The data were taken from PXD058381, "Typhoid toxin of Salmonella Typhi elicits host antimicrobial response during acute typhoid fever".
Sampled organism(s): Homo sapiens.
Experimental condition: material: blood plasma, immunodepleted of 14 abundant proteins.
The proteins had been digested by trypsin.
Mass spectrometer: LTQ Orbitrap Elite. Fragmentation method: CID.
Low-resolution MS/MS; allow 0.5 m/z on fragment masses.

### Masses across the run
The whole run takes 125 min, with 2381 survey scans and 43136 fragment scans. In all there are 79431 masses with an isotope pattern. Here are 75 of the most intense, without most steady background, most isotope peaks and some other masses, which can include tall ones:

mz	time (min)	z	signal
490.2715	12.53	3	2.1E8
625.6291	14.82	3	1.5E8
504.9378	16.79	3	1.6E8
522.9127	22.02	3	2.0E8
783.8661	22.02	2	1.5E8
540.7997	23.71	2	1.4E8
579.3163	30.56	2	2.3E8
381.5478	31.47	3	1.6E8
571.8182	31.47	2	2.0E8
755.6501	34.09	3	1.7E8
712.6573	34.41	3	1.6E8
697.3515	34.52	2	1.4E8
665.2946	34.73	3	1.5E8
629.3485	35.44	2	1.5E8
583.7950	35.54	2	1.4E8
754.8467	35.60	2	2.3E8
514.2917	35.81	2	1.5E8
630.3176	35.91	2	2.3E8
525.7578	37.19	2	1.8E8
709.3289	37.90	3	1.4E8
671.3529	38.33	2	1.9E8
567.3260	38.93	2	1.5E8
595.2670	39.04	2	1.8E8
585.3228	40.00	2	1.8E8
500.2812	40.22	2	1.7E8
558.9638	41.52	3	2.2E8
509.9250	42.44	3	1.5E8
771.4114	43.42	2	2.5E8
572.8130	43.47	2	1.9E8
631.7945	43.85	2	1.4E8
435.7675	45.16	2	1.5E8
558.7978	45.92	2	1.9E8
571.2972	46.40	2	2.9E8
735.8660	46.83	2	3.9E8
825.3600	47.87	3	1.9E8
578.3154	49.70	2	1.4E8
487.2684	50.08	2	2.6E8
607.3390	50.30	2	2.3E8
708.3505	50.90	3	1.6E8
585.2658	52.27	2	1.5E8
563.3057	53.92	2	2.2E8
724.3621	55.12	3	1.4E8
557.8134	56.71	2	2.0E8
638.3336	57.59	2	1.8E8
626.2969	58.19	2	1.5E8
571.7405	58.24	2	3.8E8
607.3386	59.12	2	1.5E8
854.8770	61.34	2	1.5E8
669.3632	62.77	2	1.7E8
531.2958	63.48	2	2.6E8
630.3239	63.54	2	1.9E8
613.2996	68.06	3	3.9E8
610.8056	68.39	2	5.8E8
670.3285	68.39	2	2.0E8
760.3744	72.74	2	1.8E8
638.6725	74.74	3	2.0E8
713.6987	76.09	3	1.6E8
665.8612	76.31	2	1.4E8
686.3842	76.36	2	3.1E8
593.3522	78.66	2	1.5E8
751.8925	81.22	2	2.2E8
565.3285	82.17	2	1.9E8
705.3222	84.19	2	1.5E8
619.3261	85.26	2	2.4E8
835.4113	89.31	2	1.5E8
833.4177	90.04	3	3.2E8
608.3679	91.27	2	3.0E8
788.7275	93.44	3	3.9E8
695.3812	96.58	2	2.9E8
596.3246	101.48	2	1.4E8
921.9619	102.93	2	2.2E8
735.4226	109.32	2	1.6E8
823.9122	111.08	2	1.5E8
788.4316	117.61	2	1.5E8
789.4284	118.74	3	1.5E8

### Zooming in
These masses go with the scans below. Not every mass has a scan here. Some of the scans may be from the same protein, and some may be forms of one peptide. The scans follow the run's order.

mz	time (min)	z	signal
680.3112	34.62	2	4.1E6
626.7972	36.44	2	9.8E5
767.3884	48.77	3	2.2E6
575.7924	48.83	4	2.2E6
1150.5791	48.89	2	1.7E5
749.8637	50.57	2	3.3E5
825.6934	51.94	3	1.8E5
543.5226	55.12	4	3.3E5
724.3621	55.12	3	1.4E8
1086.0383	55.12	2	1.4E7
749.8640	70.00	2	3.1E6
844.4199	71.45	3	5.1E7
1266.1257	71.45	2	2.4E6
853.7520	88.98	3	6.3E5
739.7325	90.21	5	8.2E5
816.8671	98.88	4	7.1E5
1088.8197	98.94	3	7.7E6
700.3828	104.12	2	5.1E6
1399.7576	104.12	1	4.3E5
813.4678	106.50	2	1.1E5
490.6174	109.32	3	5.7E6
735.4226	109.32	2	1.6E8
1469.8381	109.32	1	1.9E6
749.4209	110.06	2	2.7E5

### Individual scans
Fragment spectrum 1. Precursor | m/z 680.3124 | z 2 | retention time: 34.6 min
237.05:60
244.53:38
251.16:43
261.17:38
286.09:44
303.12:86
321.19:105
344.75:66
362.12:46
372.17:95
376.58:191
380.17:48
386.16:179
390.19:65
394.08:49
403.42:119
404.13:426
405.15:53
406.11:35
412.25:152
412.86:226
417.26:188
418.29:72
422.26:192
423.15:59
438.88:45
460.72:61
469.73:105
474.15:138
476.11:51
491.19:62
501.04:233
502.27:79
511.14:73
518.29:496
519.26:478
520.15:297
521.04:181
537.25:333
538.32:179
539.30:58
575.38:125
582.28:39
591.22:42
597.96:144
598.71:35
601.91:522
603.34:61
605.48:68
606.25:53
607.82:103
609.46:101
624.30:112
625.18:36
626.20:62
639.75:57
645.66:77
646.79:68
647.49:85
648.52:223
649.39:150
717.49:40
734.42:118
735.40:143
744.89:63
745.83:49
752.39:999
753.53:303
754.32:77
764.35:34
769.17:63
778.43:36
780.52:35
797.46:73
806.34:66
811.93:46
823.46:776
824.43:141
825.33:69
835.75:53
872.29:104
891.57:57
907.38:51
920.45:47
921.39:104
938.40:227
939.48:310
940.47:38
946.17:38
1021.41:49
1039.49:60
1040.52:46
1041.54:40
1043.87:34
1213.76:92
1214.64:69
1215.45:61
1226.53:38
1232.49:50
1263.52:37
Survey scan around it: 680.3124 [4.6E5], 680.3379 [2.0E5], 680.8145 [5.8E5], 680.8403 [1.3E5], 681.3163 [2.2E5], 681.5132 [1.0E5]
Fragment matches:
303.12	b2-H2O+ or y2+
321.19	b2+
394.08	a3+
403.42	y7-H2O++
404.13	b3-H2O+
412.25	y7++
417.26	y3+
418.29	y3+ isotope
422.26	b3+
423.15	b3+ isotope
469.73	y8++
518.29	y4+
537.25	b4+
601.91	y10++
734.42	y6-H2O+
735.40	y6-NH3+
752.39	y6+
753.53	y6+ isotope
823.46	y7+
824.43	y7+ isotope
920.45	y8-H2O+
921.39	y8-NH3+
938.40	y8+
1021.41	y9-H2O+
Best match: (+27.99)-EYTDASFTNRK (prob. 90%)
From: Ceruloplasmin (CP, P00450)

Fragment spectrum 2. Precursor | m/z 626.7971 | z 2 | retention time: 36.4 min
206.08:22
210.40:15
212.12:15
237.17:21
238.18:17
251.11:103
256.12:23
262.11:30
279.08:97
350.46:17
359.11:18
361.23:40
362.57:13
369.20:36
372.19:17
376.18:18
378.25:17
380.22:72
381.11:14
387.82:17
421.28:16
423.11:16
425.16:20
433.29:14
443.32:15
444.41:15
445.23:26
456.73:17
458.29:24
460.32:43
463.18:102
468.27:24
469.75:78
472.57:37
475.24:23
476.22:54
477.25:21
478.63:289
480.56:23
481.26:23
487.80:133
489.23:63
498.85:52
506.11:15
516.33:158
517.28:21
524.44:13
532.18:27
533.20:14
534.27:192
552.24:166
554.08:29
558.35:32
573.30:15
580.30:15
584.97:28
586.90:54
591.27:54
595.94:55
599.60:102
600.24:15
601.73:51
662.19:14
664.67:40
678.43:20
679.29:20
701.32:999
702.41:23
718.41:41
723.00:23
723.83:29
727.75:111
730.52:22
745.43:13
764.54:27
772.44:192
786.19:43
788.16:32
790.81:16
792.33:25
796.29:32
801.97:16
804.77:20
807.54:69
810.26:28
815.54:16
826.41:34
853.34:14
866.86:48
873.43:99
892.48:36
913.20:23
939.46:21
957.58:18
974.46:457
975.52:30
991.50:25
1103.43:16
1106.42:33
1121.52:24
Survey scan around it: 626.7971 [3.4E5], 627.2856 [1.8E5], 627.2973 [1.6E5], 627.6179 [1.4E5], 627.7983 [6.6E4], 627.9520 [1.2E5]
Fragment matches:
251.11	a2+
262.11	y2+
279.08	b2+
361.23	y3+
380.22	b3+
381.11	b3+ isotope
463.18	b4-H2O+
478.63	y9-H2O++
481.26	b4+
487.80	y9++
489.23	y4+
534.27	b5-H2O+
552.24	b5+
701.32	y6+
702.41	y6+ isotope
772.44	y7+
873.43	y8+
892.48	b8+
974.46	y9+
975.52	y9+ isotope
991.50	b9+
1106.42	b10+
1121.52	y10+
Best match: MFTTAPDQVDK (prob. 99%)
From: Ceruloplasmin (CP, P00450)

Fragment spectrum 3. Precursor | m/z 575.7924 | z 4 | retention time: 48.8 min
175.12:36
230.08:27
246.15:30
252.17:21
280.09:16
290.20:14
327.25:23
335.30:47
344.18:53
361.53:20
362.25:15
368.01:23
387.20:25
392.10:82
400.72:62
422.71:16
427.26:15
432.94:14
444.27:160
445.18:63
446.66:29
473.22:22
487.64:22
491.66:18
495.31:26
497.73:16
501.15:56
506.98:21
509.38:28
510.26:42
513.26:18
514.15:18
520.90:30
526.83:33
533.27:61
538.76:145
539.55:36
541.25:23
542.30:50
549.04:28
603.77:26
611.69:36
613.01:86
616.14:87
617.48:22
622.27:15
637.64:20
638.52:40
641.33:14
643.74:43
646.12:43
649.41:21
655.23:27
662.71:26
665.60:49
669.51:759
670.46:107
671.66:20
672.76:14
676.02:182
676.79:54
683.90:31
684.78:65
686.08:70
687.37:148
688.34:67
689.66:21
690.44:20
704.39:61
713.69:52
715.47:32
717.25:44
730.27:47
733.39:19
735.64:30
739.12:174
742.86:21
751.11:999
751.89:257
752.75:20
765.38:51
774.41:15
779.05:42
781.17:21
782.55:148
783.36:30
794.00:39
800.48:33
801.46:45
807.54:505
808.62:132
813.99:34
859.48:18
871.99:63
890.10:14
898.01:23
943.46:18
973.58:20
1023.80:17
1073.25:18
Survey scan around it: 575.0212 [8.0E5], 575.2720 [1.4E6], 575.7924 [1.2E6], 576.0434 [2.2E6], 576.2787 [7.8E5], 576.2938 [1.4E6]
Fragment matches:
175.12	y1+
327.25	a3+
387.20	y3+
444.27	y4+
445.18	y4+ isotope
538.76	y9++ or b14+++
613.01	b11++
669.51	b12++
687.37	y6+
688.34	y6+ isotope
751.11	b13++
782.55	y7-H2O+
800.48	y7+
807.54	b14++
973.58	y17++
Best match: KLISVDTEHSNIYLQN(+0.98)GPDR (prob. 95%)
From: Ceruloplasmin (CP, P00450)

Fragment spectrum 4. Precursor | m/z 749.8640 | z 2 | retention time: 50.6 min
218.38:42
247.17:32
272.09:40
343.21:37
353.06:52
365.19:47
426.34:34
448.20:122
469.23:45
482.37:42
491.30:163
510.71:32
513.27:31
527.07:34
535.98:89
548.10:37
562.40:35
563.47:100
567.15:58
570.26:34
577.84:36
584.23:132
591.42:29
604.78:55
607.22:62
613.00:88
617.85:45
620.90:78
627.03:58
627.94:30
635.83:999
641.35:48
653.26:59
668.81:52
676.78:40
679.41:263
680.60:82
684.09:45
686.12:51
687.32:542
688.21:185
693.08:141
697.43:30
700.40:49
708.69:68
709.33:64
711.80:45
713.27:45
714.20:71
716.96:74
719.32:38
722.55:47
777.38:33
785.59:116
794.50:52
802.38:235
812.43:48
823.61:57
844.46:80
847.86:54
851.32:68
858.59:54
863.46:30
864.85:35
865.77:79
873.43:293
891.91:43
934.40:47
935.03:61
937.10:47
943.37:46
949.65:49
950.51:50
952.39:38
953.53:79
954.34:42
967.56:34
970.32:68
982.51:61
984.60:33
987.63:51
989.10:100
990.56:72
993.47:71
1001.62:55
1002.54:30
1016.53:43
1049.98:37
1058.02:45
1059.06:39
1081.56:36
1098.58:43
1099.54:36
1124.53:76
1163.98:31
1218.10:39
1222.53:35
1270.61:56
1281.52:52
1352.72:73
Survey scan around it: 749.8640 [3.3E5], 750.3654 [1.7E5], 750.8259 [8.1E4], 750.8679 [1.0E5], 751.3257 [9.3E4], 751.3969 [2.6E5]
Fragment matches:
365.19	b4-H2O+
491.30	y4+
635.83	y12++
679.41	b7-H2O+
680.60	b7-H2O+ isotope
687.32	y6+
688.21	y6+ isotope
697.43	b7+
802.38	y7+
812.43	b8+
873.43	y8+
1098.58	y10-H2O+
1270.61	y12+
1281.52	b12+
Best match: EVGPT(+27.99)NADPVC(+57.02)LAK (prob. 90%)
From: Ceruloplasmin (CP, P00450)

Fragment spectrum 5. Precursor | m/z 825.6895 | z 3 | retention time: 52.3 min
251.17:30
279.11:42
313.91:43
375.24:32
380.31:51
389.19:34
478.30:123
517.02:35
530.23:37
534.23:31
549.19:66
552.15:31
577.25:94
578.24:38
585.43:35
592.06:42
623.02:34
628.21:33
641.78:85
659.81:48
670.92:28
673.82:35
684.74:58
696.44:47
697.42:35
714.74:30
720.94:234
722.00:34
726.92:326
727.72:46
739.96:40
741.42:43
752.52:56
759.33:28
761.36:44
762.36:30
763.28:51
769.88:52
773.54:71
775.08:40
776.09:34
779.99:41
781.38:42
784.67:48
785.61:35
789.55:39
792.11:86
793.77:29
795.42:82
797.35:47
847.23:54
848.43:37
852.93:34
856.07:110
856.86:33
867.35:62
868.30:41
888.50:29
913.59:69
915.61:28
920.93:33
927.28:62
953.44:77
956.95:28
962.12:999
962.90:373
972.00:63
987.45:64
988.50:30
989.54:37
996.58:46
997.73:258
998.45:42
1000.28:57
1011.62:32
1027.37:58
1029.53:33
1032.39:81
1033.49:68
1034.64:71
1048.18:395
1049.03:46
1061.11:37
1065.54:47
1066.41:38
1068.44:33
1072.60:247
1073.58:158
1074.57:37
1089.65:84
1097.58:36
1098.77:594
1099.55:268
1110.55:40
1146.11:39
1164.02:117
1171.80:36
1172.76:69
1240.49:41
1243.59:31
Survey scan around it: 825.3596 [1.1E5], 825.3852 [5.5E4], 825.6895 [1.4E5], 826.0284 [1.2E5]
Against scan 2, the neutral mass is about 1222.47 Da heavier. Recurring here: that scan's b2+, b3+ and b5+. Moved by the same mass, divided by the ion's charge: scan 2's y9++ to 1098.77 (y19++ here).
Fragment matches:
279.11	b2+
380.31	b3+
552.15	b5+
792.11	y13++
867.35	y7+
868.30	y7+ isotope
962.12	y16++
997.73	y17++
1048.18	y18++
1098.77	y19++
1240.49	y10+
Best match: MFTTAPDQ(+0.98)VDKEDEDFQESNK (prob. 55%); else MFTTAPDQVDKEDEDFQESNK via the M+1 peak (prob. 40%)
The 1 Da shift has two readings: isotope or deamidation.
From: Ceruloplasmin (CP, P00450)

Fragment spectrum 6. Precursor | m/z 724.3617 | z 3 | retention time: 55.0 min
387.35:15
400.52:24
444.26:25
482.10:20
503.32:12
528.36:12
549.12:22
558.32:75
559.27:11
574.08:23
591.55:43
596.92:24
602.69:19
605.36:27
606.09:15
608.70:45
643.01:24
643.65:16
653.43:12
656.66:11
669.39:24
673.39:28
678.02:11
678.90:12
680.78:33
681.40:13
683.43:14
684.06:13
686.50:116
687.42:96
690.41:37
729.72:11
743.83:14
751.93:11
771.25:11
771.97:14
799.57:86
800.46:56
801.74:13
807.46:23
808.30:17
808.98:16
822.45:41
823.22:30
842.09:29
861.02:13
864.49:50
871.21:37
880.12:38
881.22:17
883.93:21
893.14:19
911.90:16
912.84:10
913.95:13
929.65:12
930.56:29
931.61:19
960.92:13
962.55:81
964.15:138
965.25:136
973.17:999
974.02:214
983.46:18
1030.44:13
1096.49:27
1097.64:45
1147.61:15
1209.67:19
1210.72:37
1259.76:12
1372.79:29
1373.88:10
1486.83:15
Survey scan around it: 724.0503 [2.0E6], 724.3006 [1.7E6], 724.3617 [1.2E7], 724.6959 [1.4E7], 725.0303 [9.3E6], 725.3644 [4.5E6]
Against scan 3, this peptide measures about 129.08 Da lighter. Recurring here: that scan's y4+ and y17++. Moved by the same mass, divided by the ion's charge: that scan's b12++ to 605.36 (b11++ here), y6+ to 558.32 (y5+ here).
Fragment matches:
400.52	y7++
444.26	y4+
558.32	y5+
559.27	y5+ isotope
605.36	b11++
669.39	y6-NH3+
686.50	y6+
799.57	y7+
800.46	y7+ isotope
807.46	b14++
822.45	y14++
864.49	b15++
880.12	y15++
962.55	y8+
964.15	y17-H2O++
973.17	y17++
1096.49	b10+
1209.67	b11+
1372.79	b12+
1373.88	b12+ isotope
Best match: LISVDTEHSNIYLQNGPDR (prob. 99%)
From: Ceruloplasmin (CP, P00450)

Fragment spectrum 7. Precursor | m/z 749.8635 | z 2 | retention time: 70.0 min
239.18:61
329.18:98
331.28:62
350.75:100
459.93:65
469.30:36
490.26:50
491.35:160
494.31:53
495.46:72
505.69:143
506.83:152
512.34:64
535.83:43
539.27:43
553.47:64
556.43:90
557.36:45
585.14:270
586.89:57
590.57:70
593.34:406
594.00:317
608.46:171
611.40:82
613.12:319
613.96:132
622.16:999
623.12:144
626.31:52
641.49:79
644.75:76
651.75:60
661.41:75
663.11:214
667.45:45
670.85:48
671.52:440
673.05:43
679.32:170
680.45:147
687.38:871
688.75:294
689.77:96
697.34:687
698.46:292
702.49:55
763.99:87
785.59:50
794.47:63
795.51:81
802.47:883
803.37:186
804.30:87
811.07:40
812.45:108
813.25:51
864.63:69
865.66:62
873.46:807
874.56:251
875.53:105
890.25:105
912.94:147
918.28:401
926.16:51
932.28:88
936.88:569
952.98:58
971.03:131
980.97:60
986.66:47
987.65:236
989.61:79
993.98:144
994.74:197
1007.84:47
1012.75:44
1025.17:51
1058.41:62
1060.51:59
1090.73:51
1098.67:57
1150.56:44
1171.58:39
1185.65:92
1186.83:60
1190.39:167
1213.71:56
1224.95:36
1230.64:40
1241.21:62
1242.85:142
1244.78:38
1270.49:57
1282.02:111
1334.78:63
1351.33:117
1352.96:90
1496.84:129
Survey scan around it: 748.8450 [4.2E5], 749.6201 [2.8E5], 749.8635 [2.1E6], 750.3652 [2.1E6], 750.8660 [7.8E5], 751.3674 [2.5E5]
Same precursor as scan 4, but 19 min later. A modification may sit on another residue here, which would move the fragments between the two sites. Shared peaks include that scan's b7+, b8+, y4+, y6+, y7+ and y8+.
Fragment matches:
239.18	b2-H2O+
331.28	y3+
491.35	y4+
512.34	b5+
593.34	y11++
622.16	y12++
626.31	b6+
671.52	y13++
679.32	b7-H2O+
687.38	y6+
697.34	b7+
698.46	b7+ isotope
794.47	b8-H2O+
802.47	y7+
803.37	y7+ isotope
812.45	b8+
813.25	b8+ isotope
873.46	y8+
874.56	y8+ isotope
987.65	y9+
1150.56	b11-H2O+
1185.65	y11+
1186.83	y11+ isotope
1334.78	b13-H2O+
Best match: (+27.99)-EVGPTNADPVC(+57.02)LAK (prob. 65%)
From: Ceruloplasmin (CP, P00450), if the peptide is right

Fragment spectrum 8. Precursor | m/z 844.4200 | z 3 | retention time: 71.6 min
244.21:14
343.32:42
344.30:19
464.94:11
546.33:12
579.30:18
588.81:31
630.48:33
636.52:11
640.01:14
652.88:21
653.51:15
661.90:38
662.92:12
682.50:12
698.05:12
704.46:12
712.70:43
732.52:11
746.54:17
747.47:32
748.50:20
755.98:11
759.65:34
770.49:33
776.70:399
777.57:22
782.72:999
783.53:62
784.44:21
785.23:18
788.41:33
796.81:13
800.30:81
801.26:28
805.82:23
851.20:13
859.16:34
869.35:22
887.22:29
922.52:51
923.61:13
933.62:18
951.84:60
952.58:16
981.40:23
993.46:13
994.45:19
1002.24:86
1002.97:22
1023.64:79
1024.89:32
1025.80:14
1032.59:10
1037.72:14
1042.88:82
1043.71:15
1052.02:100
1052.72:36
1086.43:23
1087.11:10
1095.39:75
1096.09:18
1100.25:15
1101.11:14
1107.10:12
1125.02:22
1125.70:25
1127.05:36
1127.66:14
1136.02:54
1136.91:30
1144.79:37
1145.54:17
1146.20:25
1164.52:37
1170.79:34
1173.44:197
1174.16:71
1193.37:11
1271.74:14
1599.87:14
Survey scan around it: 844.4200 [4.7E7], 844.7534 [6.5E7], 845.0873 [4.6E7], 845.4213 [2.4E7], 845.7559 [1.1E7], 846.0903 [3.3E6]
Fragment matches:
343.32	y3+
630.48	y5+
759.65	y6+
776.70	y21-H2O+++
782.72	y21+++
800.30	y13++
805.82	b16++
887.22	b17++
922.52	y7+
923.61	y7+ isotope
951.84	b18++
1023.64	y8+
1095.39	b20++
1144.79	b21++
1170.79	y9+
1173.44	y21++
Best match: SVPPSASHVAPTETFTYEWTVPK (prob. 99%)
From: Ceruloplasmin (CP, P00450)

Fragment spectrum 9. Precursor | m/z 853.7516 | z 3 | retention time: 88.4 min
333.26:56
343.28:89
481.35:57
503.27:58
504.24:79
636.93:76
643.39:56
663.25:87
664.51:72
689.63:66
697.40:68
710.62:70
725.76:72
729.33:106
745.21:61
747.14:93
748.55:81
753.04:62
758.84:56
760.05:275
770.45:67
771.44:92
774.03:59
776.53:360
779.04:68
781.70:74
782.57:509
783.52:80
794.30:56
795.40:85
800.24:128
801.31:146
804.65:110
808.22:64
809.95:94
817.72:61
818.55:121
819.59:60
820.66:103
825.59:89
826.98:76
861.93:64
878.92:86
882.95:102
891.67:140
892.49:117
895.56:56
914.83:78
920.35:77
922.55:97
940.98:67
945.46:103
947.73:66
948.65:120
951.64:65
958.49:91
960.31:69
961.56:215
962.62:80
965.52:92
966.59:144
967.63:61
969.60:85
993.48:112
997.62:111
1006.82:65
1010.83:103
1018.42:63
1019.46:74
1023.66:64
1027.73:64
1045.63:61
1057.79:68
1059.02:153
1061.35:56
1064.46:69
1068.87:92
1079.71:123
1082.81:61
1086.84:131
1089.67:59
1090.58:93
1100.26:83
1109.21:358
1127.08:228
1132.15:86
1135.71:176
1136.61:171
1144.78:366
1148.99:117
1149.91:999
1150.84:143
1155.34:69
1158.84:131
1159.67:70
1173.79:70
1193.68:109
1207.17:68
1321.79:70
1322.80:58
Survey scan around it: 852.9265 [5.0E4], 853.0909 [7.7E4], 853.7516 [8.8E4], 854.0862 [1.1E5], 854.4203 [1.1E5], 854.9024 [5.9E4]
Fragment matches:
343.28	y3+
760.05	b15-H2O++
776.53	y21-H2O+++
782.57	y21+++
800.24	y13++
922.55	y7+
961.56	b10+
962.62	b10+ isotope
965.52	b18++
1100.26	b20-H2O++
1109.21	b20++
1149.91	b21-H2O++
1158.84	b21++
1207.17	b22++
Best match: (+27.99)-SVPPSASHVAPTETFTYEWTVPK (prob. 35%); else SVPPSAS(+27.99)HVAPTETFTYEWTVPK (prob. 30%); else SVPPS(+27.99)ASHVAPTETFTYEWTVPK (prob. 10%); else S(+27.99)VPPSASHVAPTETFTYEWTVPK (prob. 5%)
The site of the modification is ambiguous.
From: Ceruloplasmin (CP, P00450), if the peptide is right

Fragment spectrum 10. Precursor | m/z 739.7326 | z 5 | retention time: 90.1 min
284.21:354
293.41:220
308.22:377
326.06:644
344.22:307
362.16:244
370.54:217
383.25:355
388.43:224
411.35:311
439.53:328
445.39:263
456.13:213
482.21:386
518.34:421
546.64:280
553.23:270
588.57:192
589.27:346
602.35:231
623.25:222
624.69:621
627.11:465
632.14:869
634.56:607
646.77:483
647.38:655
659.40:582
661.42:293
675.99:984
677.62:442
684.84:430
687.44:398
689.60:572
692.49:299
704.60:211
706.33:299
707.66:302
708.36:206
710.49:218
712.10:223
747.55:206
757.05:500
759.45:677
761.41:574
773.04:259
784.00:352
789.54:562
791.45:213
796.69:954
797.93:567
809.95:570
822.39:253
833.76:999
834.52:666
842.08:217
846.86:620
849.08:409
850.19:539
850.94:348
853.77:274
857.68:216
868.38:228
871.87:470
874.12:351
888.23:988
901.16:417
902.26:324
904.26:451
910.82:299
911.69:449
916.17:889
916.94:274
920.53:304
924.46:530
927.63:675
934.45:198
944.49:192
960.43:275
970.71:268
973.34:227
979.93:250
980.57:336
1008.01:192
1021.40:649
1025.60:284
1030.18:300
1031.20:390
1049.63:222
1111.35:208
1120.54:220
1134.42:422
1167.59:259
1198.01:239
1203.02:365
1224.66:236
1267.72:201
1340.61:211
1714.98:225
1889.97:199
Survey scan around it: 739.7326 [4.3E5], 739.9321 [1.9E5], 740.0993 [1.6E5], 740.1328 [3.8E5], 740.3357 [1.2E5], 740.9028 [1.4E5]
Fragment matches:
692.49	b6+
706.33	y6+
789.54	b7+
868.38	y16++
888.23	b15++
904.26	y17++
944.49	b16++
960.43	y18++
979.93	b17++
1008.01	y19-H2O++
Best match: ADDKVYPGEQYTYMLLATEEQSPGEGDGNC(+57.02)VTR via the M+1 peak (prob. 85%)
From: Ceruloplasmin (CP, P00450)

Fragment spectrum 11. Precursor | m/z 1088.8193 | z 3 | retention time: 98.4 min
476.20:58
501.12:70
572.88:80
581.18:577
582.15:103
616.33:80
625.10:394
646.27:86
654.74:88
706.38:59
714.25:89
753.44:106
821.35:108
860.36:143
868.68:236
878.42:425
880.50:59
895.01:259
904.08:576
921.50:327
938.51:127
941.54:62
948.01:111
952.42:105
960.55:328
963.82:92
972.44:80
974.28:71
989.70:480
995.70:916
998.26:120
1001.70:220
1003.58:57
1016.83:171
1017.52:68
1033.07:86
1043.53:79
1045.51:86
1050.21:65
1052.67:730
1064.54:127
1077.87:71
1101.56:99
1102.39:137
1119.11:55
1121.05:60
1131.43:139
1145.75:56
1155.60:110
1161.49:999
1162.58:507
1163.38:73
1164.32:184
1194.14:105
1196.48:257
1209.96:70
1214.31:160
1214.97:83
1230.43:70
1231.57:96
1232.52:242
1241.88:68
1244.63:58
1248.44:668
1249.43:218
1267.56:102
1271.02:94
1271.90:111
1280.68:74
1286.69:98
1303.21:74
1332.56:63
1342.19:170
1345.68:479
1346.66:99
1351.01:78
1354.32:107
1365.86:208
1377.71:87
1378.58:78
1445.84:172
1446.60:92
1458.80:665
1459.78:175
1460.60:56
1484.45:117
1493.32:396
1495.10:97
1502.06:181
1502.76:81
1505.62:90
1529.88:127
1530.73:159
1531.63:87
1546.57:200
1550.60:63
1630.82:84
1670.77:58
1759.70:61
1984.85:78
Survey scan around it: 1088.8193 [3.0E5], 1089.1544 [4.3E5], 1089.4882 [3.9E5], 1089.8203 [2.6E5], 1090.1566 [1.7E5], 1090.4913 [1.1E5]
Fragment matches:
581.18	y11++
625.10	y12++
706.38	y6+
753.44	y14++
821.35	y7+
860.36	y8-H2O+
868.68	y16++
878.42	y8+
880.50	b15++
895.01	y17-H2O++
904.08	y17++
921.50	b8-NH3+
938.51	b8+
960.55	y18++
1016.83	y19++
1043.53	b18-H2O++
1052.67	b18++
1064.54	y10+
1101.56	b9+
1161.49	y11+
1162.58	y11+ isotope
1164.32	y21++
1194.14	b21++
1214.97	y22++
1231.57	y12-NH3+
1232.52	b10+
1248.44	y12+
1249.43	y12+ isotope
1345.68	b11+
1346.66	b11+ isotope
1365.86	b25++
1445.84	b26++
1458.80	b12+
1459.78	b12+ isotope
1495.10	b27++
1502.06	y27++
1505.62	y14+
1529.88	b13+
1630.82	b14+
1759.70	b15+
Best match: VYPGEQYTYMLLATEEQSPGEGDGNC(+57.02)VTR (prob. 99%)
From: Ceruloplasmin (CP, P00450)

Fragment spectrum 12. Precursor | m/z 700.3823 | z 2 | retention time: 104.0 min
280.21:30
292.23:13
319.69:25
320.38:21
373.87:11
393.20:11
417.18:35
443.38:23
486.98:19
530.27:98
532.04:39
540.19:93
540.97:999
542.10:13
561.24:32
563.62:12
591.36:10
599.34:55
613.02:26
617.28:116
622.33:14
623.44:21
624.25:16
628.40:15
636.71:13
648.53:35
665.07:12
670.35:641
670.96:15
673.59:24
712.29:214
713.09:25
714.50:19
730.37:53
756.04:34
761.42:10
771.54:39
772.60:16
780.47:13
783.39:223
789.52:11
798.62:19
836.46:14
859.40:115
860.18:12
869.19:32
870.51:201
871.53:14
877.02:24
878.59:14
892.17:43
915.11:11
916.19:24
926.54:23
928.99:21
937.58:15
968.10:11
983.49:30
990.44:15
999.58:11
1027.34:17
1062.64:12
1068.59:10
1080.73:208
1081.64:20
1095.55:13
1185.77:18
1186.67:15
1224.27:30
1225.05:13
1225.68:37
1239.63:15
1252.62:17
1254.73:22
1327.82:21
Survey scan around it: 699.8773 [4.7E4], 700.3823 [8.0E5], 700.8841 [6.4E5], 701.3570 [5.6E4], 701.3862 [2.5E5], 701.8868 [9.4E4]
Fragment matches:
417.18	b4+
530.27	b5+
540.97	y10++
599.34	b6-H2O+
617.28	b6+
670.35	y6+
712.29	b7-H2O+
713.09	b7-H2O+ isotope
730.37	b7+
783.39	y7+
859.40	b8+
870.51	y8+
871.53	y8+ isotope
983.49	y9+
1080.73	y10+
1081.64	y10+ isotope
Best match: (+27.99)-GAYPLSIEPIGVR (prob. 85%)
From: Ceruloplasmin (CP, P00450)

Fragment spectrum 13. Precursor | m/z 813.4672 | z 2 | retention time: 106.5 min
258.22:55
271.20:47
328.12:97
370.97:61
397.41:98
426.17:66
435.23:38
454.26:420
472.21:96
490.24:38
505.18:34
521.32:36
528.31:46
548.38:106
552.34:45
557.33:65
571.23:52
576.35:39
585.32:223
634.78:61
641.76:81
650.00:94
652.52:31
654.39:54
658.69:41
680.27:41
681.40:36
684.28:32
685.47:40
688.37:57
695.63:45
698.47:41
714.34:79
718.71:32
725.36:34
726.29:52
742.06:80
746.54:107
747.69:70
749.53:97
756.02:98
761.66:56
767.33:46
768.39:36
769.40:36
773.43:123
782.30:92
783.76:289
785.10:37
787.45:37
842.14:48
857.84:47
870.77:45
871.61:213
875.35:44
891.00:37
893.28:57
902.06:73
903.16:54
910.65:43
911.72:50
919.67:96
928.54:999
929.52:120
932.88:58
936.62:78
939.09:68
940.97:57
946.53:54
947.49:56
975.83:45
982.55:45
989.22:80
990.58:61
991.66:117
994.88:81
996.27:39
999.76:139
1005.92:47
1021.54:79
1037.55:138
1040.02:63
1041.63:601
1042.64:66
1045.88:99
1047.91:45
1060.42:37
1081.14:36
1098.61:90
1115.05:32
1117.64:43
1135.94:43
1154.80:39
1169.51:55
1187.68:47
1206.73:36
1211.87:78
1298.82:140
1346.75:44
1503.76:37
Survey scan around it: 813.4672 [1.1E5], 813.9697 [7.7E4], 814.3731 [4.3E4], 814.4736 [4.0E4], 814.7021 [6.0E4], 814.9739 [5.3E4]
Fragment matches:
258.22	y2-NH3+
328.12	b3+
435.23	y3+
454.26	b5-H2O+
472.21	b5+
521.32	y9++
548.38	y4+
557.33	a6+
585.32	b6+
650.00	y12++
685.47	y13++
698.47	b7+
742.06	y14++
871.61	y7+
928.54	y8+
929.52	y8+ isotope
947.49	b10-H2O+
1041.63	y9+
1042.64	y9+ isotope
1154.80	y10+
1211.87	y11+
1298.82	y12+
Best match: (+27.99)-DIASGLIGPLIIC(+57.02)KK (prob. 85%)
From: Ceruloplasmin (CP, P00450)

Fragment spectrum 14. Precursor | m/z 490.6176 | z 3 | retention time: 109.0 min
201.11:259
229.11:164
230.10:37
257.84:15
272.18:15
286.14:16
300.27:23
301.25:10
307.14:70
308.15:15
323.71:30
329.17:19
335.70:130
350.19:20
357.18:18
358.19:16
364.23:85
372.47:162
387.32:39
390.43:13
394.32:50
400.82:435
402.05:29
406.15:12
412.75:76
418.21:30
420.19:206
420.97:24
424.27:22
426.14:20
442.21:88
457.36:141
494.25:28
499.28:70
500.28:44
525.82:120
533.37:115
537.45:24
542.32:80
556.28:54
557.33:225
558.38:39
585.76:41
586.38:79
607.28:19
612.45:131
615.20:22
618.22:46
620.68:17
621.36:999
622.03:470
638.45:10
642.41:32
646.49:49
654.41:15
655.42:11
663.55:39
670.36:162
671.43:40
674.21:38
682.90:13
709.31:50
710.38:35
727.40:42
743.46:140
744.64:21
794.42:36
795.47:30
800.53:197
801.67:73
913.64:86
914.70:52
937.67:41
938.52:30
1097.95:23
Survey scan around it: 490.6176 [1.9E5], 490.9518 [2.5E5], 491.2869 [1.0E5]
Fragment matches:
201.11	a2+
229.11	b2+
300.27	b3+
307.14	y2+
323.71	y5++
335.70	b7++
364.23	b8++
372.47	y6++
387.32	b4+
400.82	y7++
412.75	b9++
420.19	y3+
457.36	y8++
525.82	b11++
533.37	y4+
542.32	y10++
557.33	b6+
558.38	b6+ isotope
612.45	y12-H2O++
621.36	y12++
646.49	y5+
670.36	b7+
671.43	b7+ isotope
727.40	b8+
743.46	y6+
744.64	y6+ isotope
800.53	y7+
801.67	y7+ isotope
913.64	y8+
914.70	y8+ isotope
937.67	b10+
938.52	b10+ isotope
Best match: DIASGLIGPLIIC(+57.02)K (prob. 99%)
From: Ceruloplasmin (CP, P00450)

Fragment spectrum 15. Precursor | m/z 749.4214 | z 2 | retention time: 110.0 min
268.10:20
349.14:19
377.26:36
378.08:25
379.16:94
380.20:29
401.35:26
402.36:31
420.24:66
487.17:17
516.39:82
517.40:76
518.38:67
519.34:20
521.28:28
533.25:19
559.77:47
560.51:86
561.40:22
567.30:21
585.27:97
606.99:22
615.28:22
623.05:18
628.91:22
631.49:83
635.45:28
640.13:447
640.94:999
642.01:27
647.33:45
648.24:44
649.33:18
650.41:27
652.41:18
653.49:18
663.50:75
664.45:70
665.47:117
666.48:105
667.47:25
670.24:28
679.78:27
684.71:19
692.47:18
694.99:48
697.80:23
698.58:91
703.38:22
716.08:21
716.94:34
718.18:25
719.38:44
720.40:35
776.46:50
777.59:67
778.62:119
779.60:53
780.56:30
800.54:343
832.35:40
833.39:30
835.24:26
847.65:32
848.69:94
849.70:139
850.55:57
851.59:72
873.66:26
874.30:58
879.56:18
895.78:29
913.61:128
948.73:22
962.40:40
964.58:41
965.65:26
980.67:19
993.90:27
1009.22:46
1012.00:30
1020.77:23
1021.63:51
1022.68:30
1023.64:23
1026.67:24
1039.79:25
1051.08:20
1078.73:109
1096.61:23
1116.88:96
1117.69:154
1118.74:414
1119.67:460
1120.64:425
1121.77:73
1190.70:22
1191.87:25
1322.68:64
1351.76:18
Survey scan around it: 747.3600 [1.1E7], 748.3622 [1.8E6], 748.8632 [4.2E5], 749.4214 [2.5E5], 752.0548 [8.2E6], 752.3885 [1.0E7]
Fragment matches:
402.36	y3-H2O+
420.24	y3+
516.39	y4-NH3+
567.30	b6-H2O+
585.27	b6+
698.58	b7+
800.54	y7+
913.61	y8+
1026.67	y9+
1078.73	b11+
1191.87	b12+
1351.76	b13+
Best match: (+27.99)-DIASGLIGPLIIC(+57.02)K (prob. 30%); else DIAS(+27.99)GLIGPLIIC(+57.02)K (prob. 10%)
The site of the modification is ambiguous.
From: Ceruloplasmin (CP, P00450), if the peptide is right

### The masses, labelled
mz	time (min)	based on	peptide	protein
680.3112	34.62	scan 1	(+27.99)-EYTDASFTNRK	CP
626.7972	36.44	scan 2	MFTTAPDQVDK	CP
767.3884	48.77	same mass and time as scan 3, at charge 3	KLISVDTEHSNIYLQN(+0.98)GPDR	CP
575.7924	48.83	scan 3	KLISVDTEHSNIYLQN(+0.98)GPDR	CP
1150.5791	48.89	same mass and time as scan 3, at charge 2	KLISVDTEHSNIYLQN(+0.98)GPDR	CP
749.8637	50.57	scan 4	EVGPT(+27.99)NADPVC(+57.02)LAK	CP
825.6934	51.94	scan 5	MFTTAPDQ(+0.98)VDKEDEDFQESNK (uncertain)	CP
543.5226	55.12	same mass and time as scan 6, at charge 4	LISVDTEHSNIYLQNGPDR	CP
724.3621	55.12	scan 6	LISVDTEHSNIYLQNGPDR	CP
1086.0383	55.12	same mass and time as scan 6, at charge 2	LISVDTEHSNIYLQNGPDR	CP
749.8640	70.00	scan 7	(+27.99)-EVGPTNADPVC(+57.02)LAK (uncertain)	CP, if the peptide is right
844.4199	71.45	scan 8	SVPPSASHVAPTETFTYEWTVPK	CP
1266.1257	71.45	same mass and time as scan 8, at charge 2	SVPPSASHVAPTETFTYEWTVPK	CP
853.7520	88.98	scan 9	(+27.99)-SVPPSASHVAPTETFTYEWTVPK (only a guess)	CP, if the peptide is right
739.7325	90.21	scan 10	ADDKVYPGEQYTYMLLATEEQSPGEGDGNC(+57.02)VTR via the M+1 peak	CP
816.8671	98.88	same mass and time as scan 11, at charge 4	VYPGEQYTYMLLATEEQSPGEGDGNC(+57.02)VTR	CP
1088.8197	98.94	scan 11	VYPGEQYTYMLLATEEQSPGEGDGNC(+57.02)VTR	CP
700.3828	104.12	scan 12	(+27.99)-GAYPLSIEPIGVR	CP
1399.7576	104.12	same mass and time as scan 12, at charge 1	(+27.99)-GAYPLSIEPIGVR	CP
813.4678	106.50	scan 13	(+27.99)-DIASGLIGPLIIC(+57.02)KK	CP
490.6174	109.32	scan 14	DIASGLIGPLIIC(+57.02)K	CP
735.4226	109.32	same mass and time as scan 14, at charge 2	DIASGLIGPLIIC(+57.02)K	CP
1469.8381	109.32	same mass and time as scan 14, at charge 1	DIASGLIGPLIIC(+57.02)K	CP
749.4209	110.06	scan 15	(+27.99)-DIASGLIGPLIIC(+57.02)K (only a guess)	CP, if the peptide is right

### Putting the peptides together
- Scans 1, 2, 3, 4, 5, 6, 8, 10, 11, 12, 13 and 14: 12 peptides of Ceruloplasmin (CP, P00450). These scans cover residues 43-62, 145-177, 188-202, 427-437, 469-481, 501-537 and 599-619 of its 1065 residues. Scans 7, 9 and 15 may belong here too.